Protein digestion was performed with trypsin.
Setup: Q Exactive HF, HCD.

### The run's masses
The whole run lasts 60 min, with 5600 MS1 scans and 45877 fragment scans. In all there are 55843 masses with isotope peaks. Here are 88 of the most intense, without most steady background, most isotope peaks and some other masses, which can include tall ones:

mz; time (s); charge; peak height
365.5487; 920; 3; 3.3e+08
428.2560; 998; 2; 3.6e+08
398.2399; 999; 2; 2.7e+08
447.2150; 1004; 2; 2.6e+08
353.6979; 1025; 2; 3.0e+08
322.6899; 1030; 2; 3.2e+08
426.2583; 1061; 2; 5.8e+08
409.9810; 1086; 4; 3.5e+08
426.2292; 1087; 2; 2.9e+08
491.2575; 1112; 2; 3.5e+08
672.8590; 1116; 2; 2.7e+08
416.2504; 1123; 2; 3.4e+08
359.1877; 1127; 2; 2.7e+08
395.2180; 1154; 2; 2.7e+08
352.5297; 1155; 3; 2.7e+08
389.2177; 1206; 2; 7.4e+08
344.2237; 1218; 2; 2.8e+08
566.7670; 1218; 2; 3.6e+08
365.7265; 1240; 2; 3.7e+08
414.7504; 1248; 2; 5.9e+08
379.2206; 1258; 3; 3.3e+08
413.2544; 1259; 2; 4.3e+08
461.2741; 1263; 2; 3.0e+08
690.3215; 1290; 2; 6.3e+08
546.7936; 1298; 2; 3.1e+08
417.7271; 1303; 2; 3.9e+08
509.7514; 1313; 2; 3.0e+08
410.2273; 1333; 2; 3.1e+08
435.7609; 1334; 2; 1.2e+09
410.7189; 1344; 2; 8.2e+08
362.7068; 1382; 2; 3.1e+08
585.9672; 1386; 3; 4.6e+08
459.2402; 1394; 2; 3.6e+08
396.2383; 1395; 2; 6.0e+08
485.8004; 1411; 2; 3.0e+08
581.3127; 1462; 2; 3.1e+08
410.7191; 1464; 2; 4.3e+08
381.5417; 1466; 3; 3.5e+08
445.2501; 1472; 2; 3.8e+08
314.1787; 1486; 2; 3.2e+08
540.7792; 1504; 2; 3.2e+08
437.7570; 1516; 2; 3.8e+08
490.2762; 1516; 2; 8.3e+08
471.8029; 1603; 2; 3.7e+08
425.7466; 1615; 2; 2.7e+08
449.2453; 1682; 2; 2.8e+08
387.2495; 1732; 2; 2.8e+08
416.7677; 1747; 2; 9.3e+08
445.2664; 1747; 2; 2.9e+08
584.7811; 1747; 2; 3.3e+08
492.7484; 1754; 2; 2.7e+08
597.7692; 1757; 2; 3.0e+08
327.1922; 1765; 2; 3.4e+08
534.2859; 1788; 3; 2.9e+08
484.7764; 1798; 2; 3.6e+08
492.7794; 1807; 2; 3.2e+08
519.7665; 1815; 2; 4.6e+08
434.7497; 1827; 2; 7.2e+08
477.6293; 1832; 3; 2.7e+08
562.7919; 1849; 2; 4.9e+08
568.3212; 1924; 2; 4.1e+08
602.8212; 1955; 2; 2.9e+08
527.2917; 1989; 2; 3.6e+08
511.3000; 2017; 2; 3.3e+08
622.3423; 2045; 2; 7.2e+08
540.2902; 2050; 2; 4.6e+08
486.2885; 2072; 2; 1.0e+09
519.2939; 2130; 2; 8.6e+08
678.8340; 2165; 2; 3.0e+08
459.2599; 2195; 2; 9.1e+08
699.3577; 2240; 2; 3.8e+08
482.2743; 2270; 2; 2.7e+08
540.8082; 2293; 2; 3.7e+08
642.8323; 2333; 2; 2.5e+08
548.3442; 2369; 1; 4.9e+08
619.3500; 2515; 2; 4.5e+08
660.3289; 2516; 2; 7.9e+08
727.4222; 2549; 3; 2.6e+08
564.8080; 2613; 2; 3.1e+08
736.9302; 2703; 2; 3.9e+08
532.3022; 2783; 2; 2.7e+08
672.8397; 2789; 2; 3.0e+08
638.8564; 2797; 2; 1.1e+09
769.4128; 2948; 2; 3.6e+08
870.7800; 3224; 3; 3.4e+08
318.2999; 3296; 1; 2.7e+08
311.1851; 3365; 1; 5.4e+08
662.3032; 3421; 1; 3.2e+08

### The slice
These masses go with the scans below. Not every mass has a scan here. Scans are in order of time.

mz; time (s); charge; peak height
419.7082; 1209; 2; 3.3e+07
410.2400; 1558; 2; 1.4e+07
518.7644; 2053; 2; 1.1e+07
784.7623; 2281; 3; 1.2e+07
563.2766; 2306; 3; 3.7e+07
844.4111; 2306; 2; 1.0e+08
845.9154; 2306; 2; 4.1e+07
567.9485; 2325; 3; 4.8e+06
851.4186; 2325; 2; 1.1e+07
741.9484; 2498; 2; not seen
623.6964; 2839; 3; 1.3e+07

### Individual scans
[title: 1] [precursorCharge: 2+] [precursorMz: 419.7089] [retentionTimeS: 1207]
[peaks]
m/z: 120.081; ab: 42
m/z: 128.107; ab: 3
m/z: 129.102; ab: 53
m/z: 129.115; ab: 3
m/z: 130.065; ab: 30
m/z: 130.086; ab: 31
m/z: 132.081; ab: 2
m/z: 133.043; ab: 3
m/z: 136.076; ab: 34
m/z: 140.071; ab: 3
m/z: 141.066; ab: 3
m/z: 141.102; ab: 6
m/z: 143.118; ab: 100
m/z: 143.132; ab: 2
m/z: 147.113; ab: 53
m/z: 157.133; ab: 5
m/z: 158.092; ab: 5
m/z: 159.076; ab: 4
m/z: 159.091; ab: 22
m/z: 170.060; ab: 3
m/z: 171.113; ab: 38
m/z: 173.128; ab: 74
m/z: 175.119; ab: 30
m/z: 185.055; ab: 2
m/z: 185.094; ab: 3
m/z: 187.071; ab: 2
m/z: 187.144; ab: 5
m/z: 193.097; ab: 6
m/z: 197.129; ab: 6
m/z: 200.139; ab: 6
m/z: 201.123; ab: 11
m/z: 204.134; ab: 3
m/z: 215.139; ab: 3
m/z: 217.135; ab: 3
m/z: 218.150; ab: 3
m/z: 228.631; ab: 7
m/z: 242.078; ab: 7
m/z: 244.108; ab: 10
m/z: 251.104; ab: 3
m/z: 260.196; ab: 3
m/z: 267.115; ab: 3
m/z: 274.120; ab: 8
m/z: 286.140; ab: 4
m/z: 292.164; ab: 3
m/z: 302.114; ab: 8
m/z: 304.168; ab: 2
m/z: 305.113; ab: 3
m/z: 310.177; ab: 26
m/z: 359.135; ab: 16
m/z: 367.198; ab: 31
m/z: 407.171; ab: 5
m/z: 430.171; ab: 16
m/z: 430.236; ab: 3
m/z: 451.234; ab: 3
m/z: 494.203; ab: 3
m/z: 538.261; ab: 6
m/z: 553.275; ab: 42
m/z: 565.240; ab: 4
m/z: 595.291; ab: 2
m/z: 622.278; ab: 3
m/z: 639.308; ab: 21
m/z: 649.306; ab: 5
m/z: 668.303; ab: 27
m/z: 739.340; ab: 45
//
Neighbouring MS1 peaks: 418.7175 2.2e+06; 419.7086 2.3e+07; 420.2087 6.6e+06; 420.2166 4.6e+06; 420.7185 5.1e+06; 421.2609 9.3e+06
Identified fragments: y1-H2O at 129.102 | y1-NH3 at 130.086 | Y immonium at 136.076 | a2 at 143.118 | y1 at 147.113 | internal-AD-CO at 159.076 | W immonium at 159.091 | b2 at 171.113 | internal-AD at 187.071 | internal-WG at 244.108 | internal-DW-CO at 274.120 | b3 at 286.140 | y2-H2O at 292.164 | internal-DW at 302.114 | y2 at 310.177 | internal-DWG at 359.135 | y3 at 367.198 | internal-WGY at 407.171 | internal-ADWG at 430.171 | y4 at 553.275 | y5 at 668.303 | y6 at 739.340
Best candidate: VADWGYK [99%]

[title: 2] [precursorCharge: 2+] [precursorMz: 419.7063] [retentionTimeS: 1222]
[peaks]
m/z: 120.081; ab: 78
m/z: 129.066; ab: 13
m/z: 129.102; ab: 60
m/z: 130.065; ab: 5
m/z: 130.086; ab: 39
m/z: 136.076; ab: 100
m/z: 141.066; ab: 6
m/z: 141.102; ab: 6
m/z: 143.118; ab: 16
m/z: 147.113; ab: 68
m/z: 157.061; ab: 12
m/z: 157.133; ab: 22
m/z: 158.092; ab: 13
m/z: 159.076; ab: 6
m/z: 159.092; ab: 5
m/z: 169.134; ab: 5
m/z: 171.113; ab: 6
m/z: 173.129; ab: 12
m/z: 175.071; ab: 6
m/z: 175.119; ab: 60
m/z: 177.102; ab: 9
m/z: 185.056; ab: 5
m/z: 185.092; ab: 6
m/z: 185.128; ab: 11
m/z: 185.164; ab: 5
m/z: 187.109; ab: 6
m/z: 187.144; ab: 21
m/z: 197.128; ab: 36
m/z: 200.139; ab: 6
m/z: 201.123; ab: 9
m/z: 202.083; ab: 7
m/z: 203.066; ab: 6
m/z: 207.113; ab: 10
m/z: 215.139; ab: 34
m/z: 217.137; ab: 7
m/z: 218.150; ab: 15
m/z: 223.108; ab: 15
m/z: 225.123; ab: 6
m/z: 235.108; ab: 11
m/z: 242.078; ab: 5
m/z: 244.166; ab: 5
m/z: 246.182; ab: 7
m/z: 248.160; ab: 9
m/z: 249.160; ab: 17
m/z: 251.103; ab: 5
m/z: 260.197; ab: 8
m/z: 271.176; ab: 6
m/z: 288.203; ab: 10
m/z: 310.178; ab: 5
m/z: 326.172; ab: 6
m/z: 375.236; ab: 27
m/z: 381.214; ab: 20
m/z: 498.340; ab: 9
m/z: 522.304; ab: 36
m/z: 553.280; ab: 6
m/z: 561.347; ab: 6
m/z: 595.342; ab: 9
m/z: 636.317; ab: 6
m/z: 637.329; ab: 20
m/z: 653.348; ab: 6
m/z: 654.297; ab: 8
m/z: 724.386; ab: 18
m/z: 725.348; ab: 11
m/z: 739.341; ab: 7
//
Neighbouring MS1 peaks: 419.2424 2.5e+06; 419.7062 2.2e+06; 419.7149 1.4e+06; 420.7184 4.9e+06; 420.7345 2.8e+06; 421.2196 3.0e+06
Same precursor as scan 1 and at about the same time. The peaks in common include scan 1's b2, y1, y2, y4 and y6.
Identified fragments: y1-H2O at 129.102 | y1-NH3 at 130.086 | Y immonium at 136.076 | a2 at 143.118 | y1 at 147.113 | W immonium at 159.092 | b2 at 171.113 | y2 at 310.178 | y4 at 553.280 | y6 at 739.341
Best candidate: VADWGYK [95%]

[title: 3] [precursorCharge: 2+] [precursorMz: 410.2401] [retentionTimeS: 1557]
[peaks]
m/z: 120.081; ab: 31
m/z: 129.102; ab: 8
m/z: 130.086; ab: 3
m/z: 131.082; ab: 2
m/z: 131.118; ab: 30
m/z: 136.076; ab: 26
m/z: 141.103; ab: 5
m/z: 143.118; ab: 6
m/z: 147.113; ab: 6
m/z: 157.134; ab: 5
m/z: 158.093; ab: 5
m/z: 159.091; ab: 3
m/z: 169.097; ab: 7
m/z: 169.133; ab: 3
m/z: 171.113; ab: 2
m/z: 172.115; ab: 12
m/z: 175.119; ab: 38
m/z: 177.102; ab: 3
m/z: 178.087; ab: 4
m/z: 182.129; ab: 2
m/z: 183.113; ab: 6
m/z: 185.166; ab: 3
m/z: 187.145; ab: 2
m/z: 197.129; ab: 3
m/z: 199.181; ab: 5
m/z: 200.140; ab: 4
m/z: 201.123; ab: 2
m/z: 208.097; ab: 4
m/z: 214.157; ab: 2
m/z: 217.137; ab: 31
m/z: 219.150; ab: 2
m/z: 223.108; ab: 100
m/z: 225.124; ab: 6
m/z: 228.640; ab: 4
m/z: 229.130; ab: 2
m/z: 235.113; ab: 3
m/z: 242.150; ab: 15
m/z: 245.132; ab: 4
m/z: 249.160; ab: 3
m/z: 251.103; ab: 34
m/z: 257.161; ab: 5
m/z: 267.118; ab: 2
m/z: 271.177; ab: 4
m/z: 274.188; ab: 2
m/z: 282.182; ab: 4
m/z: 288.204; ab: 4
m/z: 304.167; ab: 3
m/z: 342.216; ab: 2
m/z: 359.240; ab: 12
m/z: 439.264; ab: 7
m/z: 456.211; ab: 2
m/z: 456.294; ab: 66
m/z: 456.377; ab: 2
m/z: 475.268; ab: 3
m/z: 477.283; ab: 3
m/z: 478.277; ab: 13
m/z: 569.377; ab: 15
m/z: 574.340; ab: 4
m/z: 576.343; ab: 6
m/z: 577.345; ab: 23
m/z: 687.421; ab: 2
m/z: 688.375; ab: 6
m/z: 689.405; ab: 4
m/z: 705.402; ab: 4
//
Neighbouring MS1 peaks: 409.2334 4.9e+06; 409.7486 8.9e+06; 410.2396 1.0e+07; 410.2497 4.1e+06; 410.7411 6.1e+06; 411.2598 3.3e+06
Identified fragments: Y immonium at 136.076 | internal-PA-CO at 141.103 | y1-NH3 at 158.093 | internal-PA at 169.097 | y1 at 175.119 | a2 at 223.108 | b2 at 251.103 | y2-NH3 at 271.177 | internal-IPA at 282.182 | y2 at 288.204 | y3-NH3 at 342.216 | y3 at 359.240 | y4-NH3 at 439.264 | y4 at 456.294 | y5 at 569.377
Best candidate: SYIPALR [98%]

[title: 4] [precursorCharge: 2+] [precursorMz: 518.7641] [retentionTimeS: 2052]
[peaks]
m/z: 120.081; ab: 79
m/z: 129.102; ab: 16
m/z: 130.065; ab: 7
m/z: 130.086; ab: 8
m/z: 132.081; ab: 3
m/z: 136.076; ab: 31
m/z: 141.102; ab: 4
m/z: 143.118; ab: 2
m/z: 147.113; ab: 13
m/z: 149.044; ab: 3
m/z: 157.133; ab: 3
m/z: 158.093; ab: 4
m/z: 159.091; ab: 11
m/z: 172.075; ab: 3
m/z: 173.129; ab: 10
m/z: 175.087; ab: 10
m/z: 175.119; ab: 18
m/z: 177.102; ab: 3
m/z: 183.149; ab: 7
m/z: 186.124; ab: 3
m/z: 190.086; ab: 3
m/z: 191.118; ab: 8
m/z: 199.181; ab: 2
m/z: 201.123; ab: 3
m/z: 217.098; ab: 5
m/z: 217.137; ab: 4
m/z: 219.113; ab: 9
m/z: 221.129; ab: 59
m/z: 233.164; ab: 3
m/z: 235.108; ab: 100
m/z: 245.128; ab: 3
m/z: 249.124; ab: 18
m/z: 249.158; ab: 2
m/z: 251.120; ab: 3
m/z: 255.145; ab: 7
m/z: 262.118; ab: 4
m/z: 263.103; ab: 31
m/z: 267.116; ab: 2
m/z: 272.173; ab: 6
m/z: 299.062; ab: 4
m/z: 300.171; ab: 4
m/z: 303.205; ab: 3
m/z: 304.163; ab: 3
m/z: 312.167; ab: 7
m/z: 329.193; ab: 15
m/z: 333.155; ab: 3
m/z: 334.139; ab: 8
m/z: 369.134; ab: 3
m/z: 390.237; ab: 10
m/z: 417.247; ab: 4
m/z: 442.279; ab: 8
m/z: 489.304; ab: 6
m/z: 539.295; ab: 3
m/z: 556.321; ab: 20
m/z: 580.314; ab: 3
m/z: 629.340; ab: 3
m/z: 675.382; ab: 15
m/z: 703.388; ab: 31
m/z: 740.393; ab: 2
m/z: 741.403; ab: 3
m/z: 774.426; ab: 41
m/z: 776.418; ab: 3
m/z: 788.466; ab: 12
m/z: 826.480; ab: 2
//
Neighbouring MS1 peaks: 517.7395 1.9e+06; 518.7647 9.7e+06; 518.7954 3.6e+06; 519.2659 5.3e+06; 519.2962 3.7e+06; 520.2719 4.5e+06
Identified fragments: F immonium at 120.081 | y1-NH3 at 158.093 | y1 at 175.119 | internal-FA-CO at 191.118 | internal-FA at 219.113 | a2 at 235.108 | y2-NH3 at 255.145 | internal-FN at 262.118 | b2 at 263.103 | y2 at 272.173 | y3-NH3 at 312.167 | y3 at 329.193 | internal-AFN at 333.155 | b3 at 334.139 | y4 at 442.279 | y5-NH3 at 539.295 | y5 at 556.321 | y6 at 703.388 | y7 at 774.426
Best candidate: DFAFNLGPR [99%]

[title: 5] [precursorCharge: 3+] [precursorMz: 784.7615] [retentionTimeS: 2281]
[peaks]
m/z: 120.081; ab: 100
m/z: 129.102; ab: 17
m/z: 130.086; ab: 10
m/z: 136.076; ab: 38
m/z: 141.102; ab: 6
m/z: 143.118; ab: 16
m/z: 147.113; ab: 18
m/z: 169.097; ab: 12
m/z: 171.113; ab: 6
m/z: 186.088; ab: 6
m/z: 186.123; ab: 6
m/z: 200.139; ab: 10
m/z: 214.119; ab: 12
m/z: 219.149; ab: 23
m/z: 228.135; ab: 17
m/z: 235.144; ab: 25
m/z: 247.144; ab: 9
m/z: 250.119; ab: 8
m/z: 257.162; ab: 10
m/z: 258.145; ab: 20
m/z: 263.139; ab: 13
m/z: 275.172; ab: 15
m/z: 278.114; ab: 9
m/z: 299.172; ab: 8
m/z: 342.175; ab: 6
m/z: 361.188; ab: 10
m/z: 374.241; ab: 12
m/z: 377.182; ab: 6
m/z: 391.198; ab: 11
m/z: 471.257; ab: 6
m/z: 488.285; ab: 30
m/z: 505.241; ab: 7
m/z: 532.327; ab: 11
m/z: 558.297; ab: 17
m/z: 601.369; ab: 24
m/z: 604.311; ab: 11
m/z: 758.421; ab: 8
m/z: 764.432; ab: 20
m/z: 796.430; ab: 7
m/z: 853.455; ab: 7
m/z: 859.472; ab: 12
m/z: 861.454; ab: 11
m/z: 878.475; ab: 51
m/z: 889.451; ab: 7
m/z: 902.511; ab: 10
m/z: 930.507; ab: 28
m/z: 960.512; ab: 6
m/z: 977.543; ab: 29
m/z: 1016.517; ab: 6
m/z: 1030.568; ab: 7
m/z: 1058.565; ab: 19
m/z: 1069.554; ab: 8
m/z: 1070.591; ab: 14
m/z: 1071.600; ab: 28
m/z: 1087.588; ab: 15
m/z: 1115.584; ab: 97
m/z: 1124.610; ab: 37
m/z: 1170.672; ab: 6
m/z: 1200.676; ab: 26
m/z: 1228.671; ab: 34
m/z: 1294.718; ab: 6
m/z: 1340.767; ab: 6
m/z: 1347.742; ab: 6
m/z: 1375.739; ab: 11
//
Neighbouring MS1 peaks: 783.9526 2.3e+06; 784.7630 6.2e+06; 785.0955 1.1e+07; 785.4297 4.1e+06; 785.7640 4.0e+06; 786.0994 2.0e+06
Identified fragments: F immonium at 120.081 | y1-H2O at 129.102 | y1-NH3 at 130.086 | Y immonium at 136.076 | internal-GI-CO at 143.118 | y1 at 147.113 | internal-GI at 171.113 | internal-QG at 186.088 | internal-VN-CO at 186.123 | internal-LN-CO at 200.139 | internal-VN at 214.119 | internal-FV-CO at 219.149 | internal-LN at 228.135 | a2 at 235.144 | internal-FV at 247.144 | internal-NY-CO at 250.119 | y2-H2O at 257.162 | y2-NH3 at 258.145 | b2 at 263.139 | y2 at 275.172 | internal-NY at 278.114 | internal-QGI at 299.172 | internal-NVQ at 342.175 | internal-FVN at 361.188 | y3 at 374.241 | internal-VNY at 377.182 | internal-NYL at 391.198 | y4-NH3 at 471.257 | y4 at 488.285 | internal-NYLN at 505.241 | b4 at 532.327 | b10++ at 558.297 | y5 at 601.369 | b6 at 758.421 | y6 at 764.432 | y15-H2O++ at 853.455 | b7 at 859.472 | y7-NH3 at 861.454 | y7 at 878.475 | a8 at 902.511 | b8 at 930.507 | y8-NH3 at 960.512 | y8 at 977.543 | a9 at 1030.568 | b9 at 1058.565 | a10 at 1087.588 | b10 at 1115.584 | y9 at 1124.610 | a11 at 1200.676 | b11 at 1228.671 | y11 at 1294.718 | a12 at 1347.742 | b12 at 1375.739
Best candidate: VYLRPETAQGIFVNYLNVQK [99%]

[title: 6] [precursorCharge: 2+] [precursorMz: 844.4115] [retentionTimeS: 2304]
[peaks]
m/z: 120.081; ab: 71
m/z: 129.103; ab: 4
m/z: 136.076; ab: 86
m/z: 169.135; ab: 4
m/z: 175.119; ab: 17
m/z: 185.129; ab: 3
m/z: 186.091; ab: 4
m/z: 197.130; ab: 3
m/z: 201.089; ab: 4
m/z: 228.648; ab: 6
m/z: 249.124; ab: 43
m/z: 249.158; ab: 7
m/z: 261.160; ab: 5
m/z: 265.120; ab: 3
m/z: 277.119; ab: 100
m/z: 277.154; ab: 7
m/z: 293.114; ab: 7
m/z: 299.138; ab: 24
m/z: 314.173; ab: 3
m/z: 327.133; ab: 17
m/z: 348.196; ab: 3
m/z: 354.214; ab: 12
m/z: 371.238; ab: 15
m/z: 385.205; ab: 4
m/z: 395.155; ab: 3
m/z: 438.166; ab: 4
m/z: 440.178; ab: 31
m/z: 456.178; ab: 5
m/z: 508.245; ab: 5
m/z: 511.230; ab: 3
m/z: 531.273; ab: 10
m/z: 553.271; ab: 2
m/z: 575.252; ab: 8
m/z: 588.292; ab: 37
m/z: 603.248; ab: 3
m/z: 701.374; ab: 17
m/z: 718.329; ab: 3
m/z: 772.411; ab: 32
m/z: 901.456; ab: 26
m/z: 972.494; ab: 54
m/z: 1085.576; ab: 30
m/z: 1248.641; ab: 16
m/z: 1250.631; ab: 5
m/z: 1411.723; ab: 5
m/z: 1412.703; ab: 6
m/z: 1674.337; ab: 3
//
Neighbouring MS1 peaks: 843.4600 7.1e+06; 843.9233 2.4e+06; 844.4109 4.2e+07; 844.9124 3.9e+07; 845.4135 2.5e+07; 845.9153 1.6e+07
Identified fragments: F immonium at 120.081 | Y immonium at 136.076 | internal-PV-CO at 169.135 | y1 at 175.119 | internal-LA at 185.129 | internal-PV at 197.130 | internal-AE at 201.089 | a2 at 249.124 | internal-YL-CO at 249.158 | internal-EY-CO at 265.120 | b2 at 277.119 | internal-YL at 277.154 | internal-EY at 293.114 | internal-YY-CO at 299.138 | internal-LAE at 314.173 | internal-YY at 327.133 | y3-NH3 at 354.214 | y3 at 371.238 | internal-EYY-H2O at 438.166 | b3 at 440.178 | internal-EYY at 456.178 | y4 at 531.273 | a4 at 575.252 | y5 at 588.292 | b4 at 603.248 | y6 at 701.374 | y7 at 772.411 | y8 at 901.456 | y9 at 972.494 | y10 at 1085.576 | y11 at 1248.641 | y12 at 1411.723
Best candidate: FEYYLAEAIGC[+57.0215]PVR [99%]

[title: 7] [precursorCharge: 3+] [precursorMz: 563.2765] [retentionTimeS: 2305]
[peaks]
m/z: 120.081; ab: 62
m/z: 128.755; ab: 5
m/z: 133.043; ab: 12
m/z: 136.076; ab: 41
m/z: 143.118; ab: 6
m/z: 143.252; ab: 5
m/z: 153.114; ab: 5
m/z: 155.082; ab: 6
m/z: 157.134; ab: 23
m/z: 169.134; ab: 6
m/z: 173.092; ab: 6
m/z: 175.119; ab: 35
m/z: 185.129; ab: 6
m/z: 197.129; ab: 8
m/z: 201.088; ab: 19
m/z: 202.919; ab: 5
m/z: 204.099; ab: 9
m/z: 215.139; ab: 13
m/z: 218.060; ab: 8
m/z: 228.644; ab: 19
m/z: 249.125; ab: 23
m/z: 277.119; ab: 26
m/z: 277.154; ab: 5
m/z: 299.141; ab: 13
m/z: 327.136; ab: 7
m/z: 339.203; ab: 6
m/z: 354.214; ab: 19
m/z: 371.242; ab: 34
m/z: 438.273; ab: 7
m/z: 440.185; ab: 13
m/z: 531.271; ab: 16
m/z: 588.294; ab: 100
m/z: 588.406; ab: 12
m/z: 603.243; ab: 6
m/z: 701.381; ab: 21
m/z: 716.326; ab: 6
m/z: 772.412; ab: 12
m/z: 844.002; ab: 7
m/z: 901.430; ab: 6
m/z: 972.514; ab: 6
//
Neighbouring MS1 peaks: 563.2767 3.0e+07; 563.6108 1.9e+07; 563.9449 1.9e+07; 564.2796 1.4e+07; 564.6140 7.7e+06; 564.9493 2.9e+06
The same neutral mass as scan 6, at another charge and at about the same time. Shared peaks include that scan's b3, b4, y1, y3, y4, y5, y6 and y7.
Identified fragments: F immonium at 120.081 | C(cam) immonium at 133.043 | Y immonium at 136.076 | internal-LA-CO at 157.134 | internal-PV-CO at 169.134 | internal-AE-CO at 173.092 | y1 at 175.119 | internal-LA at 185.129 | internal-PV at 197.129 | internal-AE at 201.088 | internal-GC[+57.0215] at 218.060 | a2 at 249.125 | b2 at 277.119 | internal-YL at 277.154 | internal-YY-CO at 299.141 | internal-YY at 327.136 | y3-NH3 at 354.214 | y3 at 371.242 | b3 at 440.185 | y4 at 531.271 | y5 at 588.294 | b4 at 603.243 | y6 at 701.381 | b5 at 716.326 | y7 at 772.412
Best candidate: FEYYLAEAIGC[+57.0215]PVR [99%]

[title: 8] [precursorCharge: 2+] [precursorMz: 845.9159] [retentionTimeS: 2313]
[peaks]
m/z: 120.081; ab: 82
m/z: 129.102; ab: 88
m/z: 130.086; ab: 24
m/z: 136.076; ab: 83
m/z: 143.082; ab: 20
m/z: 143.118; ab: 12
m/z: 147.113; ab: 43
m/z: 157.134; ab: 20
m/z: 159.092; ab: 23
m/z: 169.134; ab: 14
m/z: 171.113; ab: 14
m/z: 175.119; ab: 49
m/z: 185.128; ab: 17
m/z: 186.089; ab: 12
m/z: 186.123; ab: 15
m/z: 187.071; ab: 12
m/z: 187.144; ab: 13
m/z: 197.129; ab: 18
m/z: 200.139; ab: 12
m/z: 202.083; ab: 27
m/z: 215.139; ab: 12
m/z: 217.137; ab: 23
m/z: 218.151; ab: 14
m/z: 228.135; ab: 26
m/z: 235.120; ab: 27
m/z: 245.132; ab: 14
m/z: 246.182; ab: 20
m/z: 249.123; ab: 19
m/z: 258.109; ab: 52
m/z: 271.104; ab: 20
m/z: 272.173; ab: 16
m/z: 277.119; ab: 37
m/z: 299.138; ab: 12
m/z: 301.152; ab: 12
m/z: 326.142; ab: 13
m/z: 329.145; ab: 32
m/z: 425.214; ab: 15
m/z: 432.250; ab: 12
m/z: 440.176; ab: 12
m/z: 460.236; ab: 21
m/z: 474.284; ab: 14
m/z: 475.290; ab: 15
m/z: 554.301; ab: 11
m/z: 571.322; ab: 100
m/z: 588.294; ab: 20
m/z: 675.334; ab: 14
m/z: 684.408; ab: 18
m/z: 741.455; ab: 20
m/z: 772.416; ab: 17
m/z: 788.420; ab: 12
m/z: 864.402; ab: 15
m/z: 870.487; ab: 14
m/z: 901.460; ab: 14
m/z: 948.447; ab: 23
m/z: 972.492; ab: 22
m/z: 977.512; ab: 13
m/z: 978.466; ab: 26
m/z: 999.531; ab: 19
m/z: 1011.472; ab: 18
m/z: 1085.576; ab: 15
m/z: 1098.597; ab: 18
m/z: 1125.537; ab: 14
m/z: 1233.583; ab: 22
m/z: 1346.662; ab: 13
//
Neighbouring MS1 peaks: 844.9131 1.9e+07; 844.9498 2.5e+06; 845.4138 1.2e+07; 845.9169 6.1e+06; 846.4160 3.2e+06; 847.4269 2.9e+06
Identified fragments: F immonium at 120.081 | Y immonium at 136.076 | y1 at 175.119 | a2 at 249.123 | b2 at 277.119 | b3 at 440.176 | y5 at 588.294 | y7 at 772.416 | y8 at 901.460 | y9 at 972.492 | y10 at 1085.576
Best candidate: FEYYLAEAIGC[+57.0215]PVR at M+3 [99%]

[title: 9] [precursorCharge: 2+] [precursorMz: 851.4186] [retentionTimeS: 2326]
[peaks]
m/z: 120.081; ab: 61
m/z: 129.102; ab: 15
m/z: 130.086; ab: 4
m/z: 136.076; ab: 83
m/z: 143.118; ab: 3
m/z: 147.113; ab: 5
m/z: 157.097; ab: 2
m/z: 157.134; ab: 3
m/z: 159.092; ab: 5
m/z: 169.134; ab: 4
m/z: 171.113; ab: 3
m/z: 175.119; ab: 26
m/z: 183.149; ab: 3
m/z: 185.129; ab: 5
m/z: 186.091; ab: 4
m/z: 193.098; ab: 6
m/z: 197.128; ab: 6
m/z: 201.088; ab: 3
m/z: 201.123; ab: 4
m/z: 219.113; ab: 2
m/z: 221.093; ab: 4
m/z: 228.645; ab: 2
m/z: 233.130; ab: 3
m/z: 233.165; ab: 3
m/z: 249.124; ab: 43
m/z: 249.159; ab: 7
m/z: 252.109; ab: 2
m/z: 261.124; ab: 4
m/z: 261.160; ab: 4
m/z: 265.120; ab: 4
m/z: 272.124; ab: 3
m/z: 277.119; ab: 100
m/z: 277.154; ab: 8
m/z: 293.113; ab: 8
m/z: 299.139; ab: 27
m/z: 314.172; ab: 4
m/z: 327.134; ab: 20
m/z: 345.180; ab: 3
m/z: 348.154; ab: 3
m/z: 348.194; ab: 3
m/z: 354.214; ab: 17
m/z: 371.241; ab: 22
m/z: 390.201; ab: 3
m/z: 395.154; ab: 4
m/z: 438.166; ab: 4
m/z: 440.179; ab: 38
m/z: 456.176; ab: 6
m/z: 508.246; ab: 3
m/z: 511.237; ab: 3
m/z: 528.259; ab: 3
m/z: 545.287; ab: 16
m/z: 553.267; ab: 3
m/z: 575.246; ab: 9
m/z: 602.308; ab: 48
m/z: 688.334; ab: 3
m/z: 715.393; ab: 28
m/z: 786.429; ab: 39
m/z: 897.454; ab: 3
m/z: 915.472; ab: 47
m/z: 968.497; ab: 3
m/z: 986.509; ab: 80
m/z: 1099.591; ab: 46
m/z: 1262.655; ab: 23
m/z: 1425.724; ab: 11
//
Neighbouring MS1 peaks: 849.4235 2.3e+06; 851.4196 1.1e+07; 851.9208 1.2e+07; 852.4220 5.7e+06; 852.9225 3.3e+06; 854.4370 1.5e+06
Relative to scan 6, the neutral mass is about 14.01 Da heavier. The peaks in common include scan 6's b2, b3, y1 and y3. Shifted by that mass: that scan's y4 to 545.287, y5 to 602.308, y6 to 715.393, y7 to 786.429, y8 to 915.472.
Identified fragments: F immonium at 120.081 | Y immonium at 136.076 | internal-IG-CO at 143.118 | internal-LA-CO at 157.134 | internal-PV-CO at 169.134 | internal-IG at 171.113 | y1 at 175.119 | internal-LA at 185.129 | internal-PV at 197.128 | internal-AE at 201.088 | a2 at 249.124 | internal-YL-CO at 249.159 | internal-EY-CO at 265.120 | internal-AEA at 272.124 | b2 at 277.119 | internal-YL at 277.154 | internal-EY at 293.113 | internal-YY-CO at 299.139 | internal-LAE at 314.172 | internal-YY at 327.134 | internal-YLA at 348.194 | y3-NH3 at 354.214 | y3 at 371.241 | internal-EYY-H2O at 438.166 | b3 at 440.179 | internal-EYY at 456.176 | y4-NH3 at 528.259 | y4 at 545.287 | y5 at 602.308 | y6 at 715.393 | y7 at 786.429 | y8-H2O at 897.454 | y8 at 915.472 | y9-H2O at 968.497 | y9 at 986.509 | y10 at 1099.591 | y11 at 1262.655 | y12 at 1425.724
Best candidate: FEYYLAEAIGC[+71.0371]PVR [90%]

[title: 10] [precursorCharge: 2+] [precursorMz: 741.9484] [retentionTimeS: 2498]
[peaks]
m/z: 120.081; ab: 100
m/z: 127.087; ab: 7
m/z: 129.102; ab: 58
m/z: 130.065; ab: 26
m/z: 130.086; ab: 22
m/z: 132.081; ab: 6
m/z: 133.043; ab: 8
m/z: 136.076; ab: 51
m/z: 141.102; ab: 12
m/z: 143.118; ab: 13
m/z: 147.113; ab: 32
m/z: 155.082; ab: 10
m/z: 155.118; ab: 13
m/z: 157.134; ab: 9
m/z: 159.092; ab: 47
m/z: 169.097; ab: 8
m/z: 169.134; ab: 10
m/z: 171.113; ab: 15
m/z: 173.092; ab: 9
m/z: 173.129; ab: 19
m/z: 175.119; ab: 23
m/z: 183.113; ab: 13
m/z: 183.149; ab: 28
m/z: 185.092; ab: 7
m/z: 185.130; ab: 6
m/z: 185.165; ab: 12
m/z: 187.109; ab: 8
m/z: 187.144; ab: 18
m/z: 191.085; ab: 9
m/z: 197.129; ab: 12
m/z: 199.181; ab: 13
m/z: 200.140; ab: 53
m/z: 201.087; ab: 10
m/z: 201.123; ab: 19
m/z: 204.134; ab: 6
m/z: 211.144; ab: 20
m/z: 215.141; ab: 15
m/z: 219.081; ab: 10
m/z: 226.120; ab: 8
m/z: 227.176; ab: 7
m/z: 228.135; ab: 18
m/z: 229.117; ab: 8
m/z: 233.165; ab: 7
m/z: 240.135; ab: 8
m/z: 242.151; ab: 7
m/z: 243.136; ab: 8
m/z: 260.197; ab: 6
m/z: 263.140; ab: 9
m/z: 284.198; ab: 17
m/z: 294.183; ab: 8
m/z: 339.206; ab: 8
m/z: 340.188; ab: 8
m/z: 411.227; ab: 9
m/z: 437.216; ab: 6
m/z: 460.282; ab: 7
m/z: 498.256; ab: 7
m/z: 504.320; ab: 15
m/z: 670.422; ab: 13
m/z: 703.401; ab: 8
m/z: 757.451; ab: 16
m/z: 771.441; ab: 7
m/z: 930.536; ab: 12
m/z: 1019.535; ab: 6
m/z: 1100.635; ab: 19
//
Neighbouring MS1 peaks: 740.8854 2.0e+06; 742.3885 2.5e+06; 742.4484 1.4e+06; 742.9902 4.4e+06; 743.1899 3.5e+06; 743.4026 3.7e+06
Identified fragments: y1-H2O at 129.102 | y1-NH3 at 130.086 | a2 at 143.118 | y1 at 147.113 | b2 at 171.113 | b3 at 284.198 | y6 at 703.401 | y8 at 930.536 | y10 at 1100.635
Best candidate: LGLVGINLTLDQVK [90%]

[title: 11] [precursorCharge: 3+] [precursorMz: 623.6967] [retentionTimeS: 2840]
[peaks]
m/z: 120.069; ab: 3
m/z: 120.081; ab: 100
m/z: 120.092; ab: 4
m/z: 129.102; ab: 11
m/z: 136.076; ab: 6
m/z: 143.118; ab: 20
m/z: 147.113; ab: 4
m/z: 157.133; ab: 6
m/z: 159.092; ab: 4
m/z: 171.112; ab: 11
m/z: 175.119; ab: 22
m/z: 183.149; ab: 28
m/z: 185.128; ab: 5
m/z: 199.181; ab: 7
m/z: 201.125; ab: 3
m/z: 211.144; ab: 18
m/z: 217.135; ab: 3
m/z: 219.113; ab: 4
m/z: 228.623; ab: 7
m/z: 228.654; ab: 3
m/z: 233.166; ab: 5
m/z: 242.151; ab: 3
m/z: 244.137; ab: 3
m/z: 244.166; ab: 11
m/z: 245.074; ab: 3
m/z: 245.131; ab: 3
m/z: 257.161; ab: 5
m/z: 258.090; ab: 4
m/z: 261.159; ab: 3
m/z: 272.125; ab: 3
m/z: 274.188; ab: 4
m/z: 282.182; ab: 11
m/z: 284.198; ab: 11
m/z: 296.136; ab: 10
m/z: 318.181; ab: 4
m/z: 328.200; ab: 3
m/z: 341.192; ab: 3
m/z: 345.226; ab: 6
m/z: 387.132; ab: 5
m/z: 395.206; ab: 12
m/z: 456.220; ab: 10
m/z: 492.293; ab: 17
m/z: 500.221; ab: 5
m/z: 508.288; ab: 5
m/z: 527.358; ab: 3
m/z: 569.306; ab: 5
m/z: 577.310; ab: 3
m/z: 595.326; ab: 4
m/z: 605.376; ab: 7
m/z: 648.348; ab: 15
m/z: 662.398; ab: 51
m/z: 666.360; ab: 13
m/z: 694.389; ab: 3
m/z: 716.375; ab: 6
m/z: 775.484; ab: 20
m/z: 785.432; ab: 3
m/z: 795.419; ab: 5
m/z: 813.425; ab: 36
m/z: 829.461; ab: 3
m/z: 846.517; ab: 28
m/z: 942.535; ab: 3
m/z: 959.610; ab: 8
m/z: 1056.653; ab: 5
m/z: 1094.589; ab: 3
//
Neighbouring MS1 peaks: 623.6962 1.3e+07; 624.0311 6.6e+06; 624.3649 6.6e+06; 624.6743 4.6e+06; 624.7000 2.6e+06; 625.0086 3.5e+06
Identified fragments: F immonium at 120.081 | internal-LG-CO at 143.118 | internal-LA-CO at 157.133 | internal-LG at 171.112 | y1 at 175.119 | internal-PL-CO at 183.149 | internal-LA at 185.128 | internal-LS at 201.125 | internal-PL at 211.144 | internal-FP-CO at 217.135 | internal-AF at 219.113 | internal-IF-CO at 233.166 | internal-ALG at 242.151 | internal-FP at 245.131 | y2-NH3 at 257.161 | internal-IF at 261.159 | y2 at 274.188 | internal-PLA at 282.182 | internal-LGI at 284.198 | b3 at 296.136 | internal-GIF at 318.181 | y3-NH3 at 328.200 | y3 at 345.226 | b4 at 395.206 | y4 at 492.293 | b5 at 508.288 | b6-H2O at 577.310 | b6 at 595.326 | y5 at 605.376 | b7-H2O at 648.348 | y6 at 662.398 | b7 at 666.360 | y7 at 775.484 | a8 at 785.432 | b8-H2O at 795.419 | b8 at 813.425 | y8 at 846.517 | y9 at 959.610 | y10 at 1056.653 | b11 at 1094.589
Best candidate: ASHVLSAFPLALGIFAVR [99%]

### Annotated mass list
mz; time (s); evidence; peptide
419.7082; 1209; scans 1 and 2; VADWGYK
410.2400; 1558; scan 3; SYIPALR
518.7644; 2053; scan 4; DFAFNLGPR
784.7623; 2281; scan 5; VYLRPETAQGIFVNYLNVQK
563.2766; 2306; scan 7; FEYYLAEAIGC[+57.0215]PVR
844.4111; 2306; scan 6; FEYYLAEAIGC[+57.0215]PVR
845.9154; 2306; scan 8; FEYYLAEAIGC[+57.0215]PVR at M+3
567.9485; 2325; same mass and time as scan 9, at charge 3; FEYYLAEAIGC[+71.0371]PVR
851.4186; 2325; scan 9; FEYYLAEAIGC[+71.0371]PVR
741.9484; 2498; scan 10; LGLVGINLTLDQVK
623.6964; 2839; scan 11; ASHVLSAFPLALGIFAVR